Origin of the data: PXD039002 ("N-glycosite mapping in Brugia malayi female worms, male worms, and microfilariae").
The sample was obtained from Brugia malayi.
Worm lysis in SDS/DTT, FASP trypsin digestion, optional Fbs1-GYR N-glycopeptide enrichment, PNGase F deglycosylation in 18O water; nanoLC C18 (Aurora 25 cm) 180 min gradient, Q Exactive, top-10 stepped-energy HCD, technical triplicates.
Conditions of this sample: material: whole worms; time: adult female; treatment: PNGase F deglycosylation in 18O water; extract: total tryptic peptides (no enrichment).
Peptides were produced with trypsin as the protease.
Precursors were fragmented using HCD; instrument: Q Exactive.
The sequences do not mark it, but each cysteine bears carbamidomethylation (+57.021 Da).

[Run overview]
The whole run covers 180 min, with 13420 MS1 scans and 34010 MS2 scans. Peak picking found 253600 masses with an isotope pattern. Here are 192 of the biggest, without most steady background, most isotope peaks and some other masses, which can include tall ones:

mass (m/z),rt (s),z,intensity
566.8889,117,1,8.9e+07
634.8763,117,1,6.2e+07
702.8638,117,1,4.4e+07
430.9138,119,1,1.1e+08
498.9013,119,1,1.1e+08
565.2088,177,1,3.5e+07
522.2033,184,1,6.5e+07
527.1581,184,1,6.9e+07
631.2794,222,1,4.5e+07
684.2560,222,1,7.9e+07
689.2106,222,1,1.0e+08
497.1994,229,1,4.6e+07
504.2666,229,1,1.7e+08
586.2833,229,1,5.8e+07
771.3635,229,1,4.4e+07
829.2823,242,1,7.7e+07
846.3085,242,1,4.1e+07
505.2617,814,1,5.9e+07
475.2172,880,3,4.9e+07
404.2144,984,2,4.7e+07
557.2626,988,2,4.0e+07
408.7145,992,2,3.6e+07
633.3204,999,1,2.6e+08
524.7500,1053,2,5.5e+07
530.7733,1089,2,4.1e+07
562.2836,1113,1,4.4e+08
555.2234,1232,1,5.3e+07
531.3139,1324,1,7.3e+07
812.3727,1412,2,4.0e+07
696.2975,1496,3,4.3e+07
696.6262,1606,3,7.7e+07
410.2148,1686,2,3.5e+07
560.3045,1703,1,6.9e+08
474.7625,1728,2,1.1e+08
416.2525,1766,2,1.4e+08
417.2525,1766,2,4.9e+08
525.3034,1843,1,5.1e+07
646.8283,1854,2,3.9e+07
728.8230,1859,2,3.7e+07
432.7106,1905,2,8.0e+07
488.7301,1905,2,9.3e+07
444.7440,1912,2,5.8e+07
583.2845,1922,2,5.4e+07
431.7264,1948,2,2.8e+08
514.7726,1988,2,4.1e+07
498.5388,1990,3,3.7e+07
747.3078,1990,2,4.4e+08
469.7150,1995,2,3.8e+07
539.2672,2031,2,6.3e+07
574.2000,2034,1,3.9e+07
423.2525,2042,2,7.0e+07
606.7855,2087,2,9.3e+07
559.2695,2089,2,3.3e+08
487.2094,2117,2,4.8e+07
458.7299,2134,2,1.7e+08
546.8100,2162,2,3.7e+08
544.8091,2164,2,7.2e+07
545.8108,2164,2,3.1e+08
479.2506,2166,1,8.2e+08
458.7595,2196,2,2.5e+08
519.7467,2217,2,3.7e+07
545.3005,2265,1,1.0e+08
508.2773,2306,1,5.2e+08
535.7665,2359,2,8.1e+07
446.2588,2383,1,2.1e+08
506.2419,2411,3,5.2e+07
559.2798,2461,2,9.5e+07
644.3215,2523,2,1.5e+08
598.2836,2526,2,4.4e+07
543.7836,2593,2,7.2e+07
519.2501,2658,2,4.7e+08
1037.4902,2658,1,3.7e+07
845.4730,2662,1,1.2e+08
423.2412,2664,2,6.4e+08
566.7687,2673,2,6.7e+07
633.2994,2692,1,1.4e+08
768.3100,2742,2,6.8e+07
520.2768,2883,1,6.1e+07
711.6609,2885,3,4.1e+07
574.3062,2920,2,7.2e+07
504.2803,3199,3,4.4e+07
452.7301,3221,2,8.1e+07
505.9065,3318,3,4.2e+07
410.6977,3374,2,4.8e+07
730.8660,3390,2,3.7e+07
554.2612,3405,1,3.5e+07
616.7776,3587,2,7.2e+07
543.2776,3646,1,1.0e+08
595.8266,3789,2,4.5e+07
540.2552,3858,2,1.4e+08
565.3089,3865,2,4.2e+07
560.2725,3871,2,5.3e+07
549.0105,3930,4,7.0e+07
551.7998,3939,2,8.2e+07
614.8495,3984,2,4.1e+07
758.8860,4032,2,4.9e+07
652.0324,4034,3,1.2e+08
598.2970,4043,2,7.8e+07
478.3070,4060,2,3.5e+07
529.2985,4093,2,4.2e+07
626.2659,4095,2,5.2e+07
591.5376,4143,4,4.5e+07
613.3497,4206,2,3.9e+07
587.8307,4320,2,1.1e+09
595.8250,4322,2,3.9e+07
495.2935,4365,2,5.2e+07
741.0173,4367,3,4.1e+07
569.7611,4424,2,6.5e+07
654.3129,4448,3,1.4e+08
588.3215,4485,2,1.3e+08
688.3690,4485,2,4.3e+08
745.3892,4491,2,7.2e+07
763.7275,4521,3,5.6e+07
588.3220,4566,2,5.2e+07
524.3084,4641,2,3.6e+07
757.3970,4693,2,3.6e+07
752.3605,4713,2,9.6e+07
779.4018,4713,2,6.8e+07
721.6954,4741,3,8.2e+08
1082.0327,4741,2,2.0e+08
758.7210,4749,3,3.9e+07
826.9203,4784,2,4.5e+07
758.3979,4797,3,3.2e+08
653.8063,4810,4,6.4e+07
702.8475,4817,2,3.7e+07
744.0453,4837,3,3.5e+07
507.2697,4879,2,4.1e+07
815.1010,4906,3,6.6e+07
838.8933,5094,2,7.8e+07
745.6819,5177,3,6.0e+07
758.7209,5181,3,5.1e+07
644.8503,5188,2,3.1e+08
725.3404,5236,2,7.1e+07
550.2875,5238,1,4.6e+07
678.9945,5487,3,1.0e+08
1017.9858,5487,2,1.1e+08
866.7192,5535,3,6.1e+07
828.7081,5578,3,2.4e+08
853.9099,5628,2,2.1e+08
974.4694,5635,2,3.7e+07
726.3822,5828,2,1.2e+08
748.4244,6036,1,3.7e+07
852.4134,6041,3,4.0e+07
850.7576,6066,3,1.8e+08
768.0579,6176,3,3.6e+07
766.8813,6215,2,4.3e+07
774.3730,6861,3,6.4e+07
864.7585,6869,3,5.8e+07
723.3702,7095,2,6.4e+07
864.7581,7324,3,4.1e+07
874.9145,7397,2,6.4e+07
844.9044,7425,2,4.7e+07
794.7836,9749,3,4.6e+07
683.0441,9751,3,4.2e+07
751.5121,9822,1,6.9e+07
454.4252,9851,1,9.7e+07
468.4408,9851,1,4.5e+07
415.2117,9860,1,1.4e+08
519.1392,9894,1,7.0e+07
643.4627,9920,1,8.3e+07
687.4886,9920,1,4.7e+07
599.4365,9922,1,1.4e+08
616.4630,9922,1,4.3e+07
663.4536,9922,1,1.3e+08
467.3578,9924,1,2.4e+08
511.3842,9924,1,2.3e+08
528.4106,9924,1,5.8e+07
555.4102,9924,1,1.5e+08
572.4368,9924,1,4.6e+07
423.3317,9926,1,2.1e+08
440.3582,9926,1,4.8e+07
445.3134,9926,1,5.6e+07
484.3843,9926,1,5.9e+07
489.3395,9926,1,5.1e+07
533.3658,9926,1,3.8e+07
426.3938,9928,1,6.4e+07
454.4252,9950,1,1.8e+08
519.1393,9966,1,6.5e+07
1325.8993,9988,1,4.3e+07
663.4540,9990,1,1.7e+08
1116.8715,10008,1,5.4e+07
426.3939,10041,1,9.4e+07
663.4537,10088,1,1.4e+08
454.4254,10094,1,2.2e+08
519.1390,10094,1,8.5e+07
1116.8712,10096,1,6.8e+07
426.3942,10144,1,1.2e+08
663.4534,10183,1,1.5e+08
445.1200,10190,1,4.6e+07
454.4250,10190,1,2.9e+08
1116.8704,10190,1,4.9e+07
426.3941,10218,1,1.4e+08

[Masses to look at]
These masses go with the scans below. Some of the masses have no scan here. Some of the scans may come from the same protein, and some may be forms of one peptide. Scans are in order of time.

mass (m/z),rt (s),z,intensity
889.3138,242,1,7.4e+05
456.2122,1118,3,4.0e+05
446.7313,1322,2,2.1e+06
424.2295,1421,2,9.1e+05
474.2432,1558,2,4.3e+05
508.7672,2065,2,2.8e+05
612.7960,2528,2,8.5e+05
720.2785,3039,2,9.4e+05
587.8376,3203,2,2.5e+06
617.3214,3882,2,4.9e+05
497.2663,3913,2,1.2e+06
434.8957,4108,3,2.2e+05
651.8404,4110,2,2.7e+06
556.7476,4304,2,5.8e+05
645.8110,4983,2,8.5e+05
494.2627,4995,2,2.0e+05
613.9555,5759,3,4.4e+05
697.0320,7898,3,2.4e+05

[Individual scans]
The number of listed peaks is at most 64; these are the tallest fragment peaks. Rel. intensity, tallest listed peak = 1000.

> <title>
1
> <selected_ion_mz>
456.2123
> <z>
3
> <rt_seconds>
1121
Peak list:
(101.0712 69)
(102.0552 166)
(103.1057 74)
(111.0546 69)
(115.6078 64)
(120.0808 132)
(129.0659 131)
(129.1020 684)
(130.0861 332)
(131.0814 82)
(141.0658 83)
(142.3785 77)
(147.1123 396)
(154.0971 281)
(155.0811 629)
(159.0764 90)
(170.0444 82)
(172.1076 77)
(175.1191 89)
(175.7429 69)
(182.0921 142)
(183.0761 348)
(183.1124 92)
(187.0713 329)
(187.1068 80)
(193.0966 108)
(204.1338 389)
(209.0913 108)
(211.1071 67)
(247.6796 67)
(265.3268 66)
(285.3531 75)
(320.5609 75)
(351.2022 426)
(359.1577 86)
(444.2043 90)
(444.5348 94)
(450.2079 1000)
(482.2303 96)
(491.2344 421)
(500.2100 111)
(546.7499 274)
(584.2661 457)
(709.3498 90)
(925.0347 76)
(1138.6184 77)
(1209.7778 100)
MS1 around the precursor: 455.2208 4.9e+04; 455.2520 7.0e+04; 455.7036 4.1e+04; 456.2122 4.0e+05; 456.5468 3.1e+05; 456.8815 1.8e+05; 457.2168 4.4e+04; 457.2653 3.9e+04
Best match: QAGEGTNDKDFGK
Match probability: 0.99
Labelled peaks: a1 101.0712, Imm-E 102.0552, Imm-F 120.0808, int. AG 129.0659, y1-H2O 129.1020, y1-NH3 130.0861, int. GT-CO 131.0814, int. GT-H2O 141.0658, y1 147.1123, int. GT 159.0764, a2 172.1076, b2-H2O 182.0921, b2-NH3 183.0761, int. GE 187.0713, y2-NH3 187.1068, y2 204.1338, y3 351.2022, int. DKD 359.1577, prec-H2O+++ 450.2079, y9-H2O++ 482.2303, y9++ 491.2344, y10-H2O++ 546.7499, y11++ 584.2661, y6 709.3498

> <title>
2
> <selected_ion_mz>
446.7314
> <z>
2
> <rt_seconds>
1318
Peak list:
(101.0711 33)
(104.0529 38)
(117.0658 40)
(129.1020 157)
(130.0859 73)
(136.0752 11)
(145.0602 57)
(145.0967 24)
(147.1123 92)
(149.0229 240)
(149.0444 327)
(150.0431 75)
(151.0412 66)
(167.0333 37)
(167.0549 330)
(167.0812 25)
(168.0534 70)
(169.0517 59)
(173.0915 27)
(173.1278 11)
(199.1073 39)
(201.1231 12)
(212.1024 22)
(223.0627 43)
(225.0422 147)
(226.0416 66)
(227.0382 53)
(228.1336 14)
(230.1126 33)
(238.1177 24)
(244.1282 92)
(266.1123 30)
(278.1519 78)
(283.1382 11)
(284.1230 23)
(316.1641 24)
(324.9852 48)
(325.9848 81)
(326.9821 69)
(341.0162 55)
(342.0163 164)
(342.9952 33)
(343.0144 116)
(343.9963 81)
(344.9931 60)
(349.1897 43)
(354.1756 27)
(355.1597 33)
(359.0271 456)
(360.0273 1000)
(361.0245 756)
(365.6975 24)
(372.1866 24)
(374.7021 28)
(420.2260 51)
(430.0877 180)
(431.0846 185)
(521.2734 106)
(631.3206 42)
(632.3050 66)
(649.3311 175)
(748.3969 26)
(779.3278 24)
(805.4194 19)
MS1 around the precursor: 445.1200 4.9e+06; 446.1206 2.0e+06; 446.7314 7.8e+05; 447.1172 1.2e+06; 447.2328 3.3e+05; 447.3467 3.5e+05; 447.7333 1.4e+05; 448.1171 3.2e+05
Best match: SGVQTAAMK
Match probability: 0.99
Labelled peaks: Imm-Q 101.0711, Imm-M 104.0529, a2 117.0658, y1-H2O 129.1020, y1-NH3 130.0859, b2 145.0602, y1 147.1123, b3 244.1282, y2 278.1519, y6-H2O++ 316.1641, y3 349.1897, b4-H2O 354.1756, b4-NH3 355.1597, y7-H2O++ 365.6975, b4 372.1866, y7++ 374.7021, y4 420.2260, y5 521.2734, y6-H2O 631.3206, y6-NH3 632.3050, y6 649.3311, y7 748.3969, y8 805.4194

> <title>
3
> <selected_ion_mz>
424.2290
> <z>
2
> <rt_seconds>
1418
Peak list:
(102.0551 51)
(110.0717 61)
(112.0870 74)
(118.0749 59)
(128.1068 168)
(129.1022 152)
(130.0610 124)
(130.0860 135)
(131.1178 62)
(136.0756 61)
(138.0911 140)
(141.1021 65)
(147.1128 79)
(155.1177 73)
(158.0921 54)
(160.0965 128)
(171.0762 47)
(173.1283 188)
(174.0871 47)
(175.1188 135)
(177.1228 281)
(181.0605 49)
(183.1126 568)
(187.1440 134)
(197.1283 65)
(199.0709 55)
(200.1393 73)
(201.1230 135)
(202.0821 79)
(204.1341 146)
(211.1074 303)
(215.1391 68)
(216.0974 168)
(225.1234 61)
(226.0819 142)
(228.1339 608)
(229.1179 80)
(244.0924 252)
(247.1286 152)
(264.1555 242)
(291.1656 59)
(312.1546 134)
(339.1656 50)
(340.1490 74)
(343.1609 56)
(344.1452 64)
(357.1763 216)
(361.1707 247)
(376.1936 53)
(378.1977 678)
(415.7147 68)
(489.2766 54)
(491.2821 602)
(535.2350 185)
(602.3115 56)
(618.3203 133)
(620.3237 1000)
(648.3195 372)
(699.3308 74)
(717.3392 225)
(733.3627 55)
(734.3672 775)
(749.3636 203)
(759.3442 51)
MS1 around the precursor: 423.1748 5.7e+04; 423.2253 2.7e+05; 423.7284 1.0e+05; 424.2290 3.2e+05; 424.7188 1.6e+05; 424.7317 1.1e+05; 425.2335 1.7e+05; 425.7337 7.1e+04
Best match: LNEISGSK
Match probability: 0.98
Labelled peaks: Imm-E 102.0551, y1-H2O 129.1022, y1-NH3 130.0860, y1 147.1128, int. IS-CO 173.1283, int. IS-H2O 183.1126, a2 200.1393, int. IS 201.1230, b2-NH3 211.1074, int. NE-CO 216.0974, int. NE-H2O 226.0819, b2 228.1339, int. NE 244.0924, y3 291.1656, b3-H2O 339.1656, b3-NH3 340.1490, b3 357.1763, y4-NH3 361.1707, y4 378.1977, prec-NH3++ 415.7147, y5 491.2821, y6-H2O 602.3115, y6 620.3237, y7-NH3 717.3392, y7 734.3672

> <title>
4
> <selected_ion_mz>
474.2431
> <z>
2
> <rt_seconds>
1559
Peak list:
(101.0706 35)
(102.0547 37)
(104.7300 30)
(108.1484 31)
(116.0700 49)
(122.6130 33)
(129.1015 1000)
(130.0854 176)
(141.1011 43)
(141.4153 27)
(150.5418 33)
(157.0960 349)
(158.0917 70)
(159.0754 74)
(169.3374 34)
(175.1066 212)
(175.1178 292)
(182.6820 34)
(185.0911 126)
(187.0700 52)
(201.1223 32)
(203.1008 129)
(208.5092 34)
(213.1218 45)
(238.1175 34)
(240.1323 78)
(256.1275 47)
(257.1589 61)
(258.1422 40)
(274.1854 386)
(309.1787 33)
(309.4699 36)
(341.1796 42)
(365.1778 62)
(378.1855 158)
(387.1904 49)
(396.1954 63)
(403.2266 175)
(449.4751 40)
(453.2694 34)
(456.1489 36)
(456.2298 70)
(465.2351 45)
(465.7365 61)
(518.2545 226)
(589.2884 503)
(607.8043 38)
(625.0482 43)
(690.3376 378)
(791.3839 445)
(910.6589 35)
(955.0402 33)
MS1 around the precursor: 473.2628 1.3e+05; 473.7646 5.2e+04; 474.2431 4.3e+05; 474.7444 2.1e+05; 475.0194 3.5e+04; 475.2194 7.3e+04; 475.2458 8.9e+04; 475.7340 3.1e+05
Best match: GVTTADEVR
Match probability: 0.99
Labelled peaks: Imm-E 102.0547, a2 129.1015, b2 157.0960, y1-NH3 158.0917, int. AD-CO 159.0754, int. TT-CO 175.1066, y1 175.1178, int. TT-H2O 185.0911, int. AD 187.0700, int. VT 201.1223, int. TT 203.1008, b3-H2O 240.1323, y2-NH3 257.1589, b3 258.1422, y2 274.1854, b4-H2O 341.1796, y7-H2O++ 387.1904, y7++ 396.1954, y3 403.2266, prec-H2O++ 465.2351, y4 518.2545, y5 589.2884, y6 690.3376, y7 791.3839

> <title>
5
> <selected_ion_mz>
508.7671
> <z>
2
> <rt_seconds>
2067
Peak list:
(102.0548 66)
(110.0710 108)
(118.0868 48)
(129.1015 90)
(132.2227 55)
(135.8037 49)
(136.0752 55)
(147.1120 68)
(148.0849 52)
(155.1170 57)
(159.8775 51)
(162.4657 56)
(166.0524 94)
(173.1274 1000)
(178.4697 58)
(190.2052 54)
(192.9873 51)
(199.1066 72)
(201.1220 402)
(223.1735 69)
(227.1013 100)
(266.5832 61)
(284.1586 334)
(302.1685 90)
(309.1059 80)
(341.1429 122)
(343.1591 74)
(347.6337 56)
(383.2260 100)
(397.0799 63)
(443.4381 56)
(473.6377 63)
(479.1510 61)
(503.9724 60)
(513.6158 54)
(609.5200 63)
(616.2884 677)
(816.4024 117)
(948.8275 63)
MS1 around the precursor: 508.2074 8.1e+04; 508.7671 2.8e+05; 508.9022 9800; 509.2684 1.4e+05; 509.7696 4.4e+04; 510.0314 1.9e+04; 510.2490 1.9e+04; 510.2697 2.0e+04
Best match: SLTVPENEK
Match probability: 0.65
Lower-ranked matches: anything else, probability 0.35
Labelled peaks: Imm-E 102.0548, y1-H2O 129.1015, y1 147.1120, a2 173.1274, int. PE-CO 199.1066, b2 201.1220, int. PE 227.1013, b3-H2O 284.1586, b3 302.1685, int. PEN 341.1429, b4-H2O 383.2260, y5 616.2884, y7 816.4024

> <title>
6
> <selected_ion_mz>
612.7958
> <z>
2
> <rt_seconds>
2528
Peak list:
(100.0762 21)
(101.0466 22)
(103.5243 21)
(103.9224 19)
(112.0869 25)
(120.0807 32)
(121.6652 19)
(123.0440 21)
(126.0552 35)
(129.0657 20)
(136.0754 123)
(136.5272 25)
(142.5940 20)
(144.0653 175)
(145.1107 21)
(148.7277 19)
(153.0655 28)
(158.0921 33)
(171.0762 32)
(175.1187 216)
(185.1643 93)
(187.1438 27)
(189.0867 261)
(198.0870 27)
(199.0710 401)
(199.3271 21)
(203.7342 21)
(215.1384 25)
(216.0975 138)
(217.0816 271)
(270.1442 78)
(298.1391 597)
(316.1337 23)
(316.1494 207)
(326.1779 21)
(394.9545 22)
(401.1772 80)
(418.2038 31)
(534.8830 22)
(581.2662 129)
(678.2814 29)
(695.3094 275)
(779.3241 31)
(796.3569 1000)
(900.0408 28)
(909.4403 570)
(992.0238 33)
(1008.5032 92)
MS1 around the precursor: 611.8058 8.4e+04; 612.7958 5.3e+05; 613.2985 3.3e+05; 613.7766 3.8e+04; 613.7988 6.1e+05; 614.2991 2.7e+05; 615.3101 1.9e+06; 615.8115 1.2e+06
Best match: DTVITNYNER
Match probability: 0.99
Labelled peaks: Imm-R-NH3 112.0869, Imm-Y 136.0754, y1-NH3 158.0921, y1 175.1187, int. IT-CO 187.1438, a2 189.0867, int. TN-H2O 198.0870, b2-H2O 199.0710, int. IT 215.1384, int. TN 216.0975, b2 217.0816, b3-H2O 298.1391, b3 316.1494, y3-NH3 401.1772, y3 418.2038, y4 581.2662, y5-NH3 678.2814, y5 695.3094, y6-NH3 779.3241, y6 796.3569, y7 909.4403, y8 1008.5032

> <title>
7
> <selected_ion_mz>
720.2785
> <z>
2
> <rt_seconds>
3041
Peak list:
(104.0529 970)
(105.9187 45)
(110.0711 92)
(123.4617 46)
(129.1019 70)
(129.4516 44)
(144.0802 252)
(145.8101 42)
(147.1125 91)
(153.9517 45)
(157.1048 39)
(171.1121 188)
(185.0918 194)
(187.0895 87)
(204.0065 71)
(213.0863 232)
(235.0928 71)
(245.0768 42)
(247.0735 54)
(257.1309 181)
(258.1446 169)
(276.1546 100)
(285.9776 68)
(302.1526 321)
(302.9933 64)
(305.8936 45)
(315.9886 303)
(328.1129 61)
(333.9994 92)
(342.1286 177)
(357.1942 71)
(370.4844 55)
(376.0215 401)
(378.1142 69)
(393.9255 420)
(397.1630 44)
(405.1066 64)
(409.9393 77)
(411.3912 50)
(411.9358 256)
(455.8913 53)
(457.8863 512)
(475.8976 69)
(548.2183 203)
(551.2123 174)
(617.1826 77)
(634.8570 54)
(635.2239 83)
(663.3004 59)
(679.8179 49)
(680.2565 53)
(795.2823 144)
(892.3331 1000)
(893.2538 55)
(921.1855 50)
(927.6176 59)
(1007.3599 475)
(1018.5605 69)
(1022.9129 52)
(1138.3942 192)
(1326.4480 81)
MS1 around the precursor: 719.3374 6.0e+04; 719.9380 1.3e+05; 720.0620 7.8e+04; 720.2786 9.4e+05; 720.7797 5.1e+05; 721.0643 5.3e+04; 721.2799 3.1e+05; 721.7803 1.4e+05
Best match: LGMMDPDECDEK
Match probability: 0.99
Labelled peaks: Imm-M 104.0529, y1-H2O 129.1019, y1 147.1125, b2 171.1121, int. DP-CO 185.0918, int. DP 213.0863, int. DE 245.0768, int. MD 247.0735, y2-H2O 258.1446, y2 276.1546, b3 302.1526, int. DPD 328.1129, int. PDE 342.1286, int. MMD 378.1142, int. DEC 405.1066, b5 548.2183, y4 551.2123, int. PDECD 617.1826, y10++ 635.2239, y5 680.2565, y6 795.2823, y7 892.3331, y8 1007.3599, y9 1138.3942

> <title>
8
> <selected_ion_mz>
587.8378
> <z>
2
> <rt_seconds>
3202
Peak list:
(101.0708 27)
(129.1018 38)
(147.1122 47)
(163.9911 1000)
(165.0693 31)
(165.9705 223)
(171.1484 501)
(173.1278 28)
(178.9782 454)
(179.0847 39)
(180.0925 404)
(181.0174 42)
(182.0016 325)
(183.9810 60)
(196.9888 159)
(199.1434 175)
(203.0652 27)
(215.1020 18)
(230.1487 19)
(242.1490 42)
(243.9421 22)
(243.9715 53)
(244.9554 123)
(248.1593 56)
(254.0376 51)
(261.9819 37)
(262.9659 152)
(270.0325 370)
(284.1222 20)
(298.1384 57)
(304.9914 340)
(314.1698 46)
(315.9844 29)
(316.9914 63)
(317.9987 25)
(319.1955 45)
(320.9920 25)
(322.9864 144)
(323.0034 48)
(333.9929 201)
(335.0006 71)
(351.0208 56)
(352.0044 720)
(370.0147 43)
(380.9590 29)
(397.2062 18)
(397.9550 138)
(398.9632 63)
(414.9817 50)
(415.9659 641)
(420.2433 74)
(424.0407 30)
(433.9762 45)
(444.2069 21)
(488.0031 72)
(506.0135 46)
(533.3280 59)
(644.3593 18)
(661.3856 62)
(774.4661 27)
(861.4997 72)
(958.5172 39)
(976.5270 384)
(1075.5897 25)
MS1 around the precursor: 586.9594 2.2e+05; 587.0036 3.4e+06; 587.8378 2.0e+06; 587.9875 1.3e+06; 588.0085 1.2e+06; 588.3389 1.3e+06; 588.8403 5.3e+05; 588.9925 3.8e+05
Best match: VVDSLQLTATK
Match probability: 0.99
Labelled peaks: Imm-Q 101.0708, y1-H2O 129.1018, y1 147.1122, a2 171.1484, b2 199.1434, y2-H2O 230.1487, y2 248.1593, b3 314.1698, y3 319.1955, y4 420.2433, y5 533.3280, y6-NH3 644.3593, y6 661.3856, y7 774.4661, y8 861.4997, y9-H2O 958.5172, y9 976.5270, y10 1075.5897

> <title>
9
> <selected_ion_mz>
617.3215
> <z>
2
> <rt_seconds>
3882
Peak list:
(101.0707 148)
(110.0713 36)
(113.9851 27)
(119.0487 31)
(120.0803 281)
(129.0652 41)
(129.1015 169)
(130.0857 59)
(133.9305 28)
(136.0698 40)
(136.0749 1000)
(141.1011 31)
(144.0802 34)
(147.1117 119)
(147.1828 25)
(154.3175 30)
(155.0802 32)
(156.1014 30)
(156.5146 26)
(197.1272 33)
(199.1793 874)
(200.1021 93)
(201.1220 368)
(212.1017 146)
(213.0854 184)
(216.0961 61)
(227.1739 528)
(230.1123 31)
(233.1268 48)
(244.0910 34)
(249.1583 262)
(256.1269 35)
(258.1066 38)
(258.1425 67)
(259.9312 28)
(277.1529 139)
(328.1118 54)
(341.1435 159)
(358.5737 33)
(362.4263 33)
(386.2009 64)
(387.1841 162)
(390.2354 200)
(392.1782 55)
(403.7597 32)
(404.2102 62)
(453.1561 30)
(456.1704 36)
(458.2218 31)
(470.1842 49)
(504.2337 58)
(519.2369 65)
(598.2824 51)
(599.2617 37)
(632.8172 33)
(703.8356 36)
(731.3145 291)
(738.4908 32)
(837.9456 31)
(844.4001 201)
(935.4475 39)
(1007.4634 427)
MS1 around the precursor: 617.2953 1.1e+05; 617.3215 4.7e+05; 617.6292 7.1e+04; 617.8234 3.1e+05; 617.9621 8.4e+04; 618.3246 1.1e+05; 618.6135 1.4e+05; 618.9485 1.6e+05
Best match: LLYLDPDQEK
Match probability: 0.99
Labelled peaks: Imm-Q 101.0707, y1-H2O 129.1015, y1-NH3 130.0857, Imm-Y 136.0749, y1 147.1117, a2 199.1793, int. DP 213.0854, int. DQ-CO 216.0961, b2 227.1739, int. QE-CO 230.1123, int. DQ 244.0910, int. LY-CO 249.1583, int. QE 258.1066, y2-H2O 258.1425, int. LY 277.1529, int. DPD 328.1118, int. PDQ 341.1435, y3-H2O 386.2009, y3-NH3 387.1841, b3 390.2354, int. YLD 392.1782, y3 404.2102, int. DPDQ 456.1704, int. PDQE 470.1842, y8++ 504.2337, y4 519.2369, y5-H2O 598.2824, y5-NH3 599.2617, y6 731.3145, y7 844.4001, y8 1007.4634

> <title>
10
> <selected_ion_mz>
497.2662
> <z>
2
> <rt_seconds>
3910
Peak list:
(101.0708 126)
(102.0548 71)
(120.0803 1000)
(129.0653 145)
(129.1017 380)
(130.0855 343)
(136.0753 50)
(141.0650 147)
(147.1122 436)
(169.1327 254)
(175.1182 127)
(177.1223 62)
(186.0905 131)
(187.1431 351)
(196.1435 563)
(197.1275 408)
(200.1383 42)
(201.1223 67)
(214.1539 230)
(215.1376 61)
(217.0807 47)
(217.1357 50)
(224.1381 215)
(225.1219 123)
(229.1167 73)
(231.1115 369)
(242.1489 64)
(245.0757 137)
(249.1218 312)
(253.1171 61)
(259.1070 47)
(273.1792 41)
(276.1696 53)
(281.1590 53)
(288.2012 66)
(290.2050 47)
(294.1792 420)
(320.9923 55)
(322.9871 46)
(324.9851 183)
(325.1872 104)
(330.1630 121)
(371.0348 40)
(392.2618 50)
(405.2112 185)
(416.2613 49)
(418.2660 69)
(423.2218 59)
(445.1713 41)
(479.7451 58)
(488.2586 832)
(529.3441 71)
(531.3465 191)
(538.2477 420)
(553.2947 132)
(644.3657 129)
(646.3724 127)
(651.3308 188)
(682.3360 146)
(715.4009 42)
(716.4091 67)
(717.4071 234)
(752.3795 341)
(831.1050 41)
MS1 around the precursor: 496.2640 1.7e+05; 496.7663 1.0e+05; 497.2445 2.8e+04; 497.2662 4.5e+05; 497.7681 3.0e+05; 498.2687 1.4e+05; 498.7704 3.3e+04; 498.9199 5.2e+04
Best match: QLTLDEFK
Match probability: 0.98
Labelled peaks: a1 101.0708, Imm-E 102.0548, Imm-F 120.0803, y1-H2O 129.1017, y1-NH3 130.0855, y1 147.1122, int. LT-CO 187.1431, int. LT-H2O 197.1275, int. LD-CO 201.1223, a2 214.1539, int. LT 215.1376, int. DE-CO 217.0807, b2-H2O 224.1381, b2-NH3 225.1219, int. LD 229.1167, b2 242.1489, int. DE 245.0757, y2-H2O 276.1696, y2 294.1792, b3-H2O 325.1872, int. TLD 330.1630, y3-H2O 405.2112, y3 423.2218, prec-H2O++ 488.2586, y4 538.2477, b5-H2O 553.2947, y5 651.3308, b6-H2O 682.3360, y6 752.3795

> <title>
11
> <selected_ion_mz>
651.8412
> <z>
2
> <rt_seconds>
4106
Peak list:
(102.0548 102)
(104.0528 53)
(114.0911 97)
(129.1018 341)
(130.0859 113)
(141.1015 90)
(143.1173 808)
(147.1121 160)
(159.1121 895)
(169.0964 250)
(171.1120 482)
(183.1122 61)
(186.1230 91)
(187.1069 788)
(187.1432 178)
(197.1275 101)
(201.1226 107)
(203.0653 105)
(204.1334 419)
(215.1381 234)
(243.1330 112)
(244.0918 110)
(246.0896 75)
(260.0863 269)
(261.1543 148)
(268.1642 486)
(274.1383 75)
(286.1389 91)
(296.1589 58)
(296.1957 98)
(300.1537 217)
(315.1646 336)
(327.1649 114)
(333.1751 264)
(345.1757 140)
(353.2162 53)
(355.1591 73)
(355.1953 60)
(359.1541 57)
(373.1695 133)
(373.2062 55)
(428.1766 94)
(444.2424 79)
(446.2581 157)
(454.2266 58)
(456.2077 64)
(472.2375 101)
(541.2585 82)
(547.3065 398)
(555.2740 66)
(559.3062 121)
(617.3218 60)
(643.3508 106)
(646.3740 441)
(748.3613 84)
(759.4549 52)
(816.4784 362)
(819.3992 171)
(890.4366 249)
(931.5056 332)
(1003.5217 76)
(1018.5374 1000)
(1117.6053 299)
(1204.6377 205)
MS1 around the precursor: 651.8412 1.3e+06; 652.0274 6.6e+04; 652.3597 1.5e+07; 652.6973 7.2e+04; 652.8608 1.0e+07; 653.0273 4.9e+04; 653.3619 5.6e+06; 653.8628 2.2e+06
Best match: GIEIAAMNEINK
Match probability: 0.99
Labelled peaks: Imm-E 102.0548, Imm-M 104.0528, y1-H2O 129.1018, y1-NH3 130.0859, a2 143.1173, y1 147.1121, b2 171.1120, y2 261.1543, b3 300.1537, y5 617.3218, y6 748.3613, y7 819.3992, y8 890.4366, y9 1003.5217

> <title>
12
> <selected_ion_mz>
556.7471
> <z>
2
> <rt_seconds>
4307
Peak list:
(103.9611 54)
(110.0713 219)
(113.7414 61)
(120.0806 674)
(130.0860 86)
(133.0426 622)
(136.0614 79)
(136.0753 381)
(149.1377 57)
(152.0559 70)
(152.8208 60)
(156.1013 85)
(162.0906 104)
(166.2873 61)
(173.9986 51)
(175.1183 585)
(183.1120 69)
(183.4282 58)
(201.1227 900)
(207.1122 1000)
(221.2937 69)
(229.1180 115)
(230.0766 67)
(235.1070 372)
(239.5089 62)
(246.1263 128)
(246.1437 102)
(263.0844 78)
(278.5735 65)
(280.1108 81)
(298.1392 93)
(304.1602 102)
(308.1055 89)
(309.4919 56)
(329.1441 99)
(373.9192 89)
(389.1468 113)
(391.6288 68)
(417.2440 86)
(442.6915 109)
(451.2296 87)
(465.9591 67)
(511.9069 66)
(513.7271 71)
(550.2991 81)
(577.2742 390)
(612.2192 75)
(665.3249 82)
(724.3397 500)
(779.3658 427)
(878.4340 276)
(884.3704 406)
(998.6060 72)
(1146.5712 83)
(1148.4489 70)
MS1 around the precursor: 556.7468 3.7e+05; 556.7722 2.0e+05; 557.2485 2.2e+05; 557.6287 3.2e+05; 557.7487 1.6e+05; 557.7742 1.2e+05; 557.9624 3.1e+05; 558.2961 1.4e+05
Best match: DLCFCIER
Match probability: 0.99
Labelled peaks: Imm-F 120.0806, Imm-C(cam) 133.0426, y1 175.1183, a2 201.1227, b2 229.1180, y2 304.1602, b3 389.1468, y3 417.2440, y6++ 442.6915, y4 577.2742, y5 724.3397, y6 884.3704

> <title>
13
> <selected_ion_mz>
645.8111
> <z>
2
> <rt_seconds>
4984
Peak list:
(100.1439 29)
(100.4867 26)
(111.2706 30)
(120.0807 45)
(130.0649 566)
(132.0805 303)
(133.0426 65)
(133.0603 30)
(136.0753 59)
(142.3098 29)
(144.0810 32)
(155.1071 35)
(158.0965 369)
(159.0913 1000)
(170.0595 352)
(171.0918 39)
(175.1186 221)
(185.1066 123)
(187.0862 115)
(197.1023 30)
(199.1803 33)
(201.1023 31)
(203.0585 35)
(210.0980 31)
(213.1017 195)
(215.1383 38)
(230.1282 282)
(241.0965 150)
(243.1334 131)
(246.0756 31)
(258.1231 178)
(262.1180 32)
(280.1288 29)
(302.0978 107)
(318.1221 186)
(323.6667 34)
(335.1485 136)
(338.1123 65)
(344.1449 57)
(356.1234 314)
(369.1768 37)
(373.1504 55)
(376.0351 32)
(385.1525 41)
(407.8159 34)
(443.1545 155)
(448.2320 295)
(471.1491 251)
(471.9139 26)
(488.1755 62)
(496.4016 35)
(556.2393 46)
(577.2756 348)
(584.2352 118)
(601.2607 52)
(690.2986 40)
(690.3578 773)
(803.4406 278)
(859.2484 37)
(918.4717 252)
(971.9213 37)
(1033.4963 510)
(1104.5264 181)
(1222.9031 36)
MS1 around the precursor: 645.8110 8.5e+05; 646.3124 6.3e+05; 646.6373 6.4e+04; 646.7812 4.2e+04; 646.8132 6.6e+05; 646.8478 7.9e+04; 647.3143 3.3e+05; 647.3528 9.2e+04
Best match: WADDIIELCR
Match probability: 0.99
Labelled peaks: Imm-C(cam) 133.0426, Imm-W 159.0913, y1 175.1186, int. IE-CO 215.1383, a2 230.1282, int. IE 243.1334, b2 258.1231, int. ADD 302.0978, y2-NH3 318.1221, y2 335.1485, int. DDI 344.1449, b3 373.1504, y3 448.2320, b4 488.1755, y4 577.2756, b5 601.2607, y5 690.3578, y6 803.4406, y7 918.4717, y8 1033.4963, y9 1104.5264

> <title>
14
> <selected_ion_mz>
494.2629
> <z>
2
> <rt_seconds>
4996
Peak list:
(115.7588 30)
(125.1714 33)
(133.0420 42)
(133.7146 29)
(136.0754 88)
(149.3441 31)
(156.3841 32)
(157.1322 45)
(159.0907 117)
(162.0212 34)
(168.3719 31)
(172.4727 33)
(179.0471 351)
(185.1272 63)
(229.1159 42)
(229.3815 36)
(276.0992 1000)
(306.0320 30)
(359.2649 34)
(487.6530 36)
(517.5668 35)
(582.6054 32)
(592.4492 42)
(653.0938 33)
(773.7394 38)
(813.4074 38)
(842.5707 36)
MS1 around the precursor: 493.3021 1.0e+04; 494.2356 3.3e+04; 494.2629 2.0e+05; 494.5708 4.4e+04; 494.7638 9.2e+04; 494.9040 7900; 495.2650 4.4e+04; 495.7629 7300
Best match: LAVESVLPC
Match probability: 0.25
Lower-ranked matches: anything else, probability 0.75
Labelled peaks: Imm-C(cam) 133.0420, a2 157.1322, y1 179.0471, b2 185.1272, y2 276.0992

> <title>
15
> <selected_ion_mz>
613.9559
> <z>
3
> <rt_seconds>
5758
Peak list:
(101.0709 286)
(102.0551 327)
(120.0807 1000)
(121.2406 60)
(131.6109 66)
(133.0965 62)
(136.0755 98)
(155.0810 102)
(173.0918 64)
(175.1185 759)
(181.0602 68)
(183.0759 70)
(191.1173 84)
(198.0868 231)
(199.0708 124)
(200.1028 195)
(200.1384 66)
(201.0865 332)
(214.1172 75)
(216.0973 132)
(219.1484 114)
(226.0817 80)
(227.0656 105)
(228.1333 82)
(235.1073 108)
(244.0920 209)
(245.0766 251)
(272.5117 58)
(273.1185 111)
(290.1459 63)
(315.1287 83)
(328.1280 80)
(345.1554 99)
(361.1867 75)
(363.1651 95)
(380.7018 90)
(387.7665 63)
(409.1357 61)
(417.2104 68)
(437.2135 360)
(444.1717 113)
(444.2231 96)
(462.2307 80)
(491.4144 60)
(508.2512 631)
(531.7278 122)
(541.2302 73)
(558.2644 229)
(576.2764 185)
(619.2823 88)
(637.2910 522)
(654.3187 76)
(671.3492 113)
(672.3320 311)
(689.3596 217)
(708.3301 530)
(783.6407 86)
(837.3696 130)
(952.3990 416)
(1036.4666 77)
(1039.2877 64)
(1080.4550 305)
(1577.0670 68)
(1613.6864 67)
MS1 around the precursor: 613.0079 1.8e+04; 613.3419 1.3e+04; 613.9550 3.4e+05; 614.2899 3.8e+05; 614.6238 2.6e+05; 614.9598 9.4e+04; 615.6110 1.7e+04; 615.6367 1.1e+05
Best match: QSFVNLAQDEAEAFDR
Match probability: 0.99
Labelled peaks: a1 101.0709, Imm-E 102.0551, Imm-F 120.0807, int. EA-CO 173.0918, y1 175.1185, int. EA-H2O 183.0759, b2-H2O 198.0868, b2-NH3 199.0708, int. AQ 200.1028, int. NL-CO 200.1384, int. EA 201.0865, int. VN 214.1172, b2 216.0973, int. DE-H2O 227.0656, int. NL 228.1333, int. SF 235.1073, int. QD 244.0920, int. DE 245.0766, y2-NH3 273.1185, y2 290.1459, int. AQD 315.1287, b3-H2O 345.1554, int. FVN 361.1867, b3 363.1651, y3 437.2135, int. AQDE 444.1717, b4-H2O 444.2231, b4 462.2307, y4 508.2512, y9-H2O++ 531.7278, b5-H2O 558.2644, b5 576.2764, y5-H2O 619.2823, y5 637.2910, b6-H2O 671.3492, b6-NH3 672.3320, b6 689.3596, y6 708.3301, y7 837.3696, y8 952.3990, y9 1080.4550

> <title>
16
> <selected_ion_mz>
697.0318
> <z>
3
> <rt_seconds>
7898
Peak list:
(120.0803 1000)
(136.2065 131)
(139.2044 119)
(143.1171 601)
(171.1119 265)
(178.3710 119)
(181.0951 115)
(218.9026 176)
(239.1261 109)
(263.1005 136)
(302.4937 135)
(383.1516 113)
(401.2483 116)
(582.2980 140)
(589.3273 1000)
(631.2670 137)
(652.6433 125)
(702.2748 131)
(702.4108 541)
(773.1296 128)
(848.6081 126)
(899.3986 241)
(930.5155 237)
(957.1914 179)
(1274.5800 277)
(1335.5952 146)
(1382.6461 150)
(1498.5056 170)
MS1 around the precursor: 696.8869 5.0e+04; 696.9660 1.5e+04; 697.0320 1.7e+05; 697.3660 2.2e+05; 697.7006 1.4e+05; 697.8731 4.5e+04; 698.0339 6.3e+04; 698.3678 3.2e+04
Best match: AVDSPTAQEIFDILSNAGLK
Match probability: 0.90
Labelled peaks: Imm-F 120.0803, a2 143.1171, b2 171.1119, int. FD 263.1005, y6 589.3273, y7 702.4108, b9 899.3986, y9 930.5155, b12 1274.5800

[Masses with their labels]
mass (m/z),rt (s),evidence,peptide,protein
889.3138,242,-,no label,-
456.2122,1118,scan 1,QAGEGTNDKDFGK,Bma-vig-1
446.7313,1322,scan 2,SGVQTAAMK,24 kDa secreted protein (O76497)
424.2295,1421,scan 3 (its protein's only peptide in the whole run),LNEISGSK,Uncharacterized protein (A0A4E9FI65) (rests on one peptide)
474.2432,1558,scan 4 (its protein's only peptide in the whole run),GVTTADEVR,Adenosine deaminase (A0A4E9EUF1) (rests on one peptide)
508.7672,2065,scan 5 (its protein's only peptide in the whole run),SLTVPENEK (uncertain),"Bma-dao-5, if the peptide is right (rests on one peptide)"
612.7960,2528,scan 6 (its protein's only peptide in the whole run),DTVITNYNER,bma-rpl-7a.3 (rests on one peptide)
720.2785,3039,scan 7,LGMMDPDECDEK,1-Cys peroxiredoxin (Q9U5A0)
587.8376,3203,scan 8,VVDSLQLTATK,1-Cys peroxiredoxin (Q9U5A0)
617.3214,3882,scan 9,LLYLDPDQEK,bma-erfa-1
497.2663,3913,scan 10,QLTLDEFK,Bma-vig-1
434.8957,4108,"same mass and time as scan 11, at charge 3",GIEIAAMNEINK,24 kDa secreted protein (O76497)
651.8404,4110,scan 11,GIEIAAMNEINK,24 kDa secreted protein (O76497)
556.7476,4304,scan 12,DLCFCIER,24 kDa secreted protein (O76497)
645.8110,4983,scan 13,WADDIIELCR,1-Cys peroxiredoxin (Q9U5A0)
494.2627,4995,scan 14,LAVESVLPC (only a guess),"24 kDa secreted protein (O76497), if the peptide is right"
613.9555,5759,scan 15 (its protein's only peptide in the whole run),QSFVNLAQDEAEAFDR,Bm6307 (A0A0I9N3X1) (rests on one peptide)
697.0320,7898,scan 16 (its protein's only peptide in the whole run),AVDSPTAQEIFDILSNAGLK,Bm3901 (A0A0K0JCC0) (rests on one peptide)

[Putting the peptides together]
- Scans 1 and 10: 2 peptides of BMA-VIG-1 (Bma-vig-1, A0A0H5S2C6). These scans cover residues 319-326 and 342-354 of its 439 residues.
- Scans 2, 11 and 12: 3 peptides of 24 kDa secreted protein (O76497). These scans cover residues 104-115 and 176-192 of its 211 residues. Scan 14 may belong here too.
- Scans 7, 8 and 13: 3 peptides of 1-Cys peroxiredoxin (Q9U5A0). These scans cover residues 84-93, 124-135 and 173-183 of its 235 residues.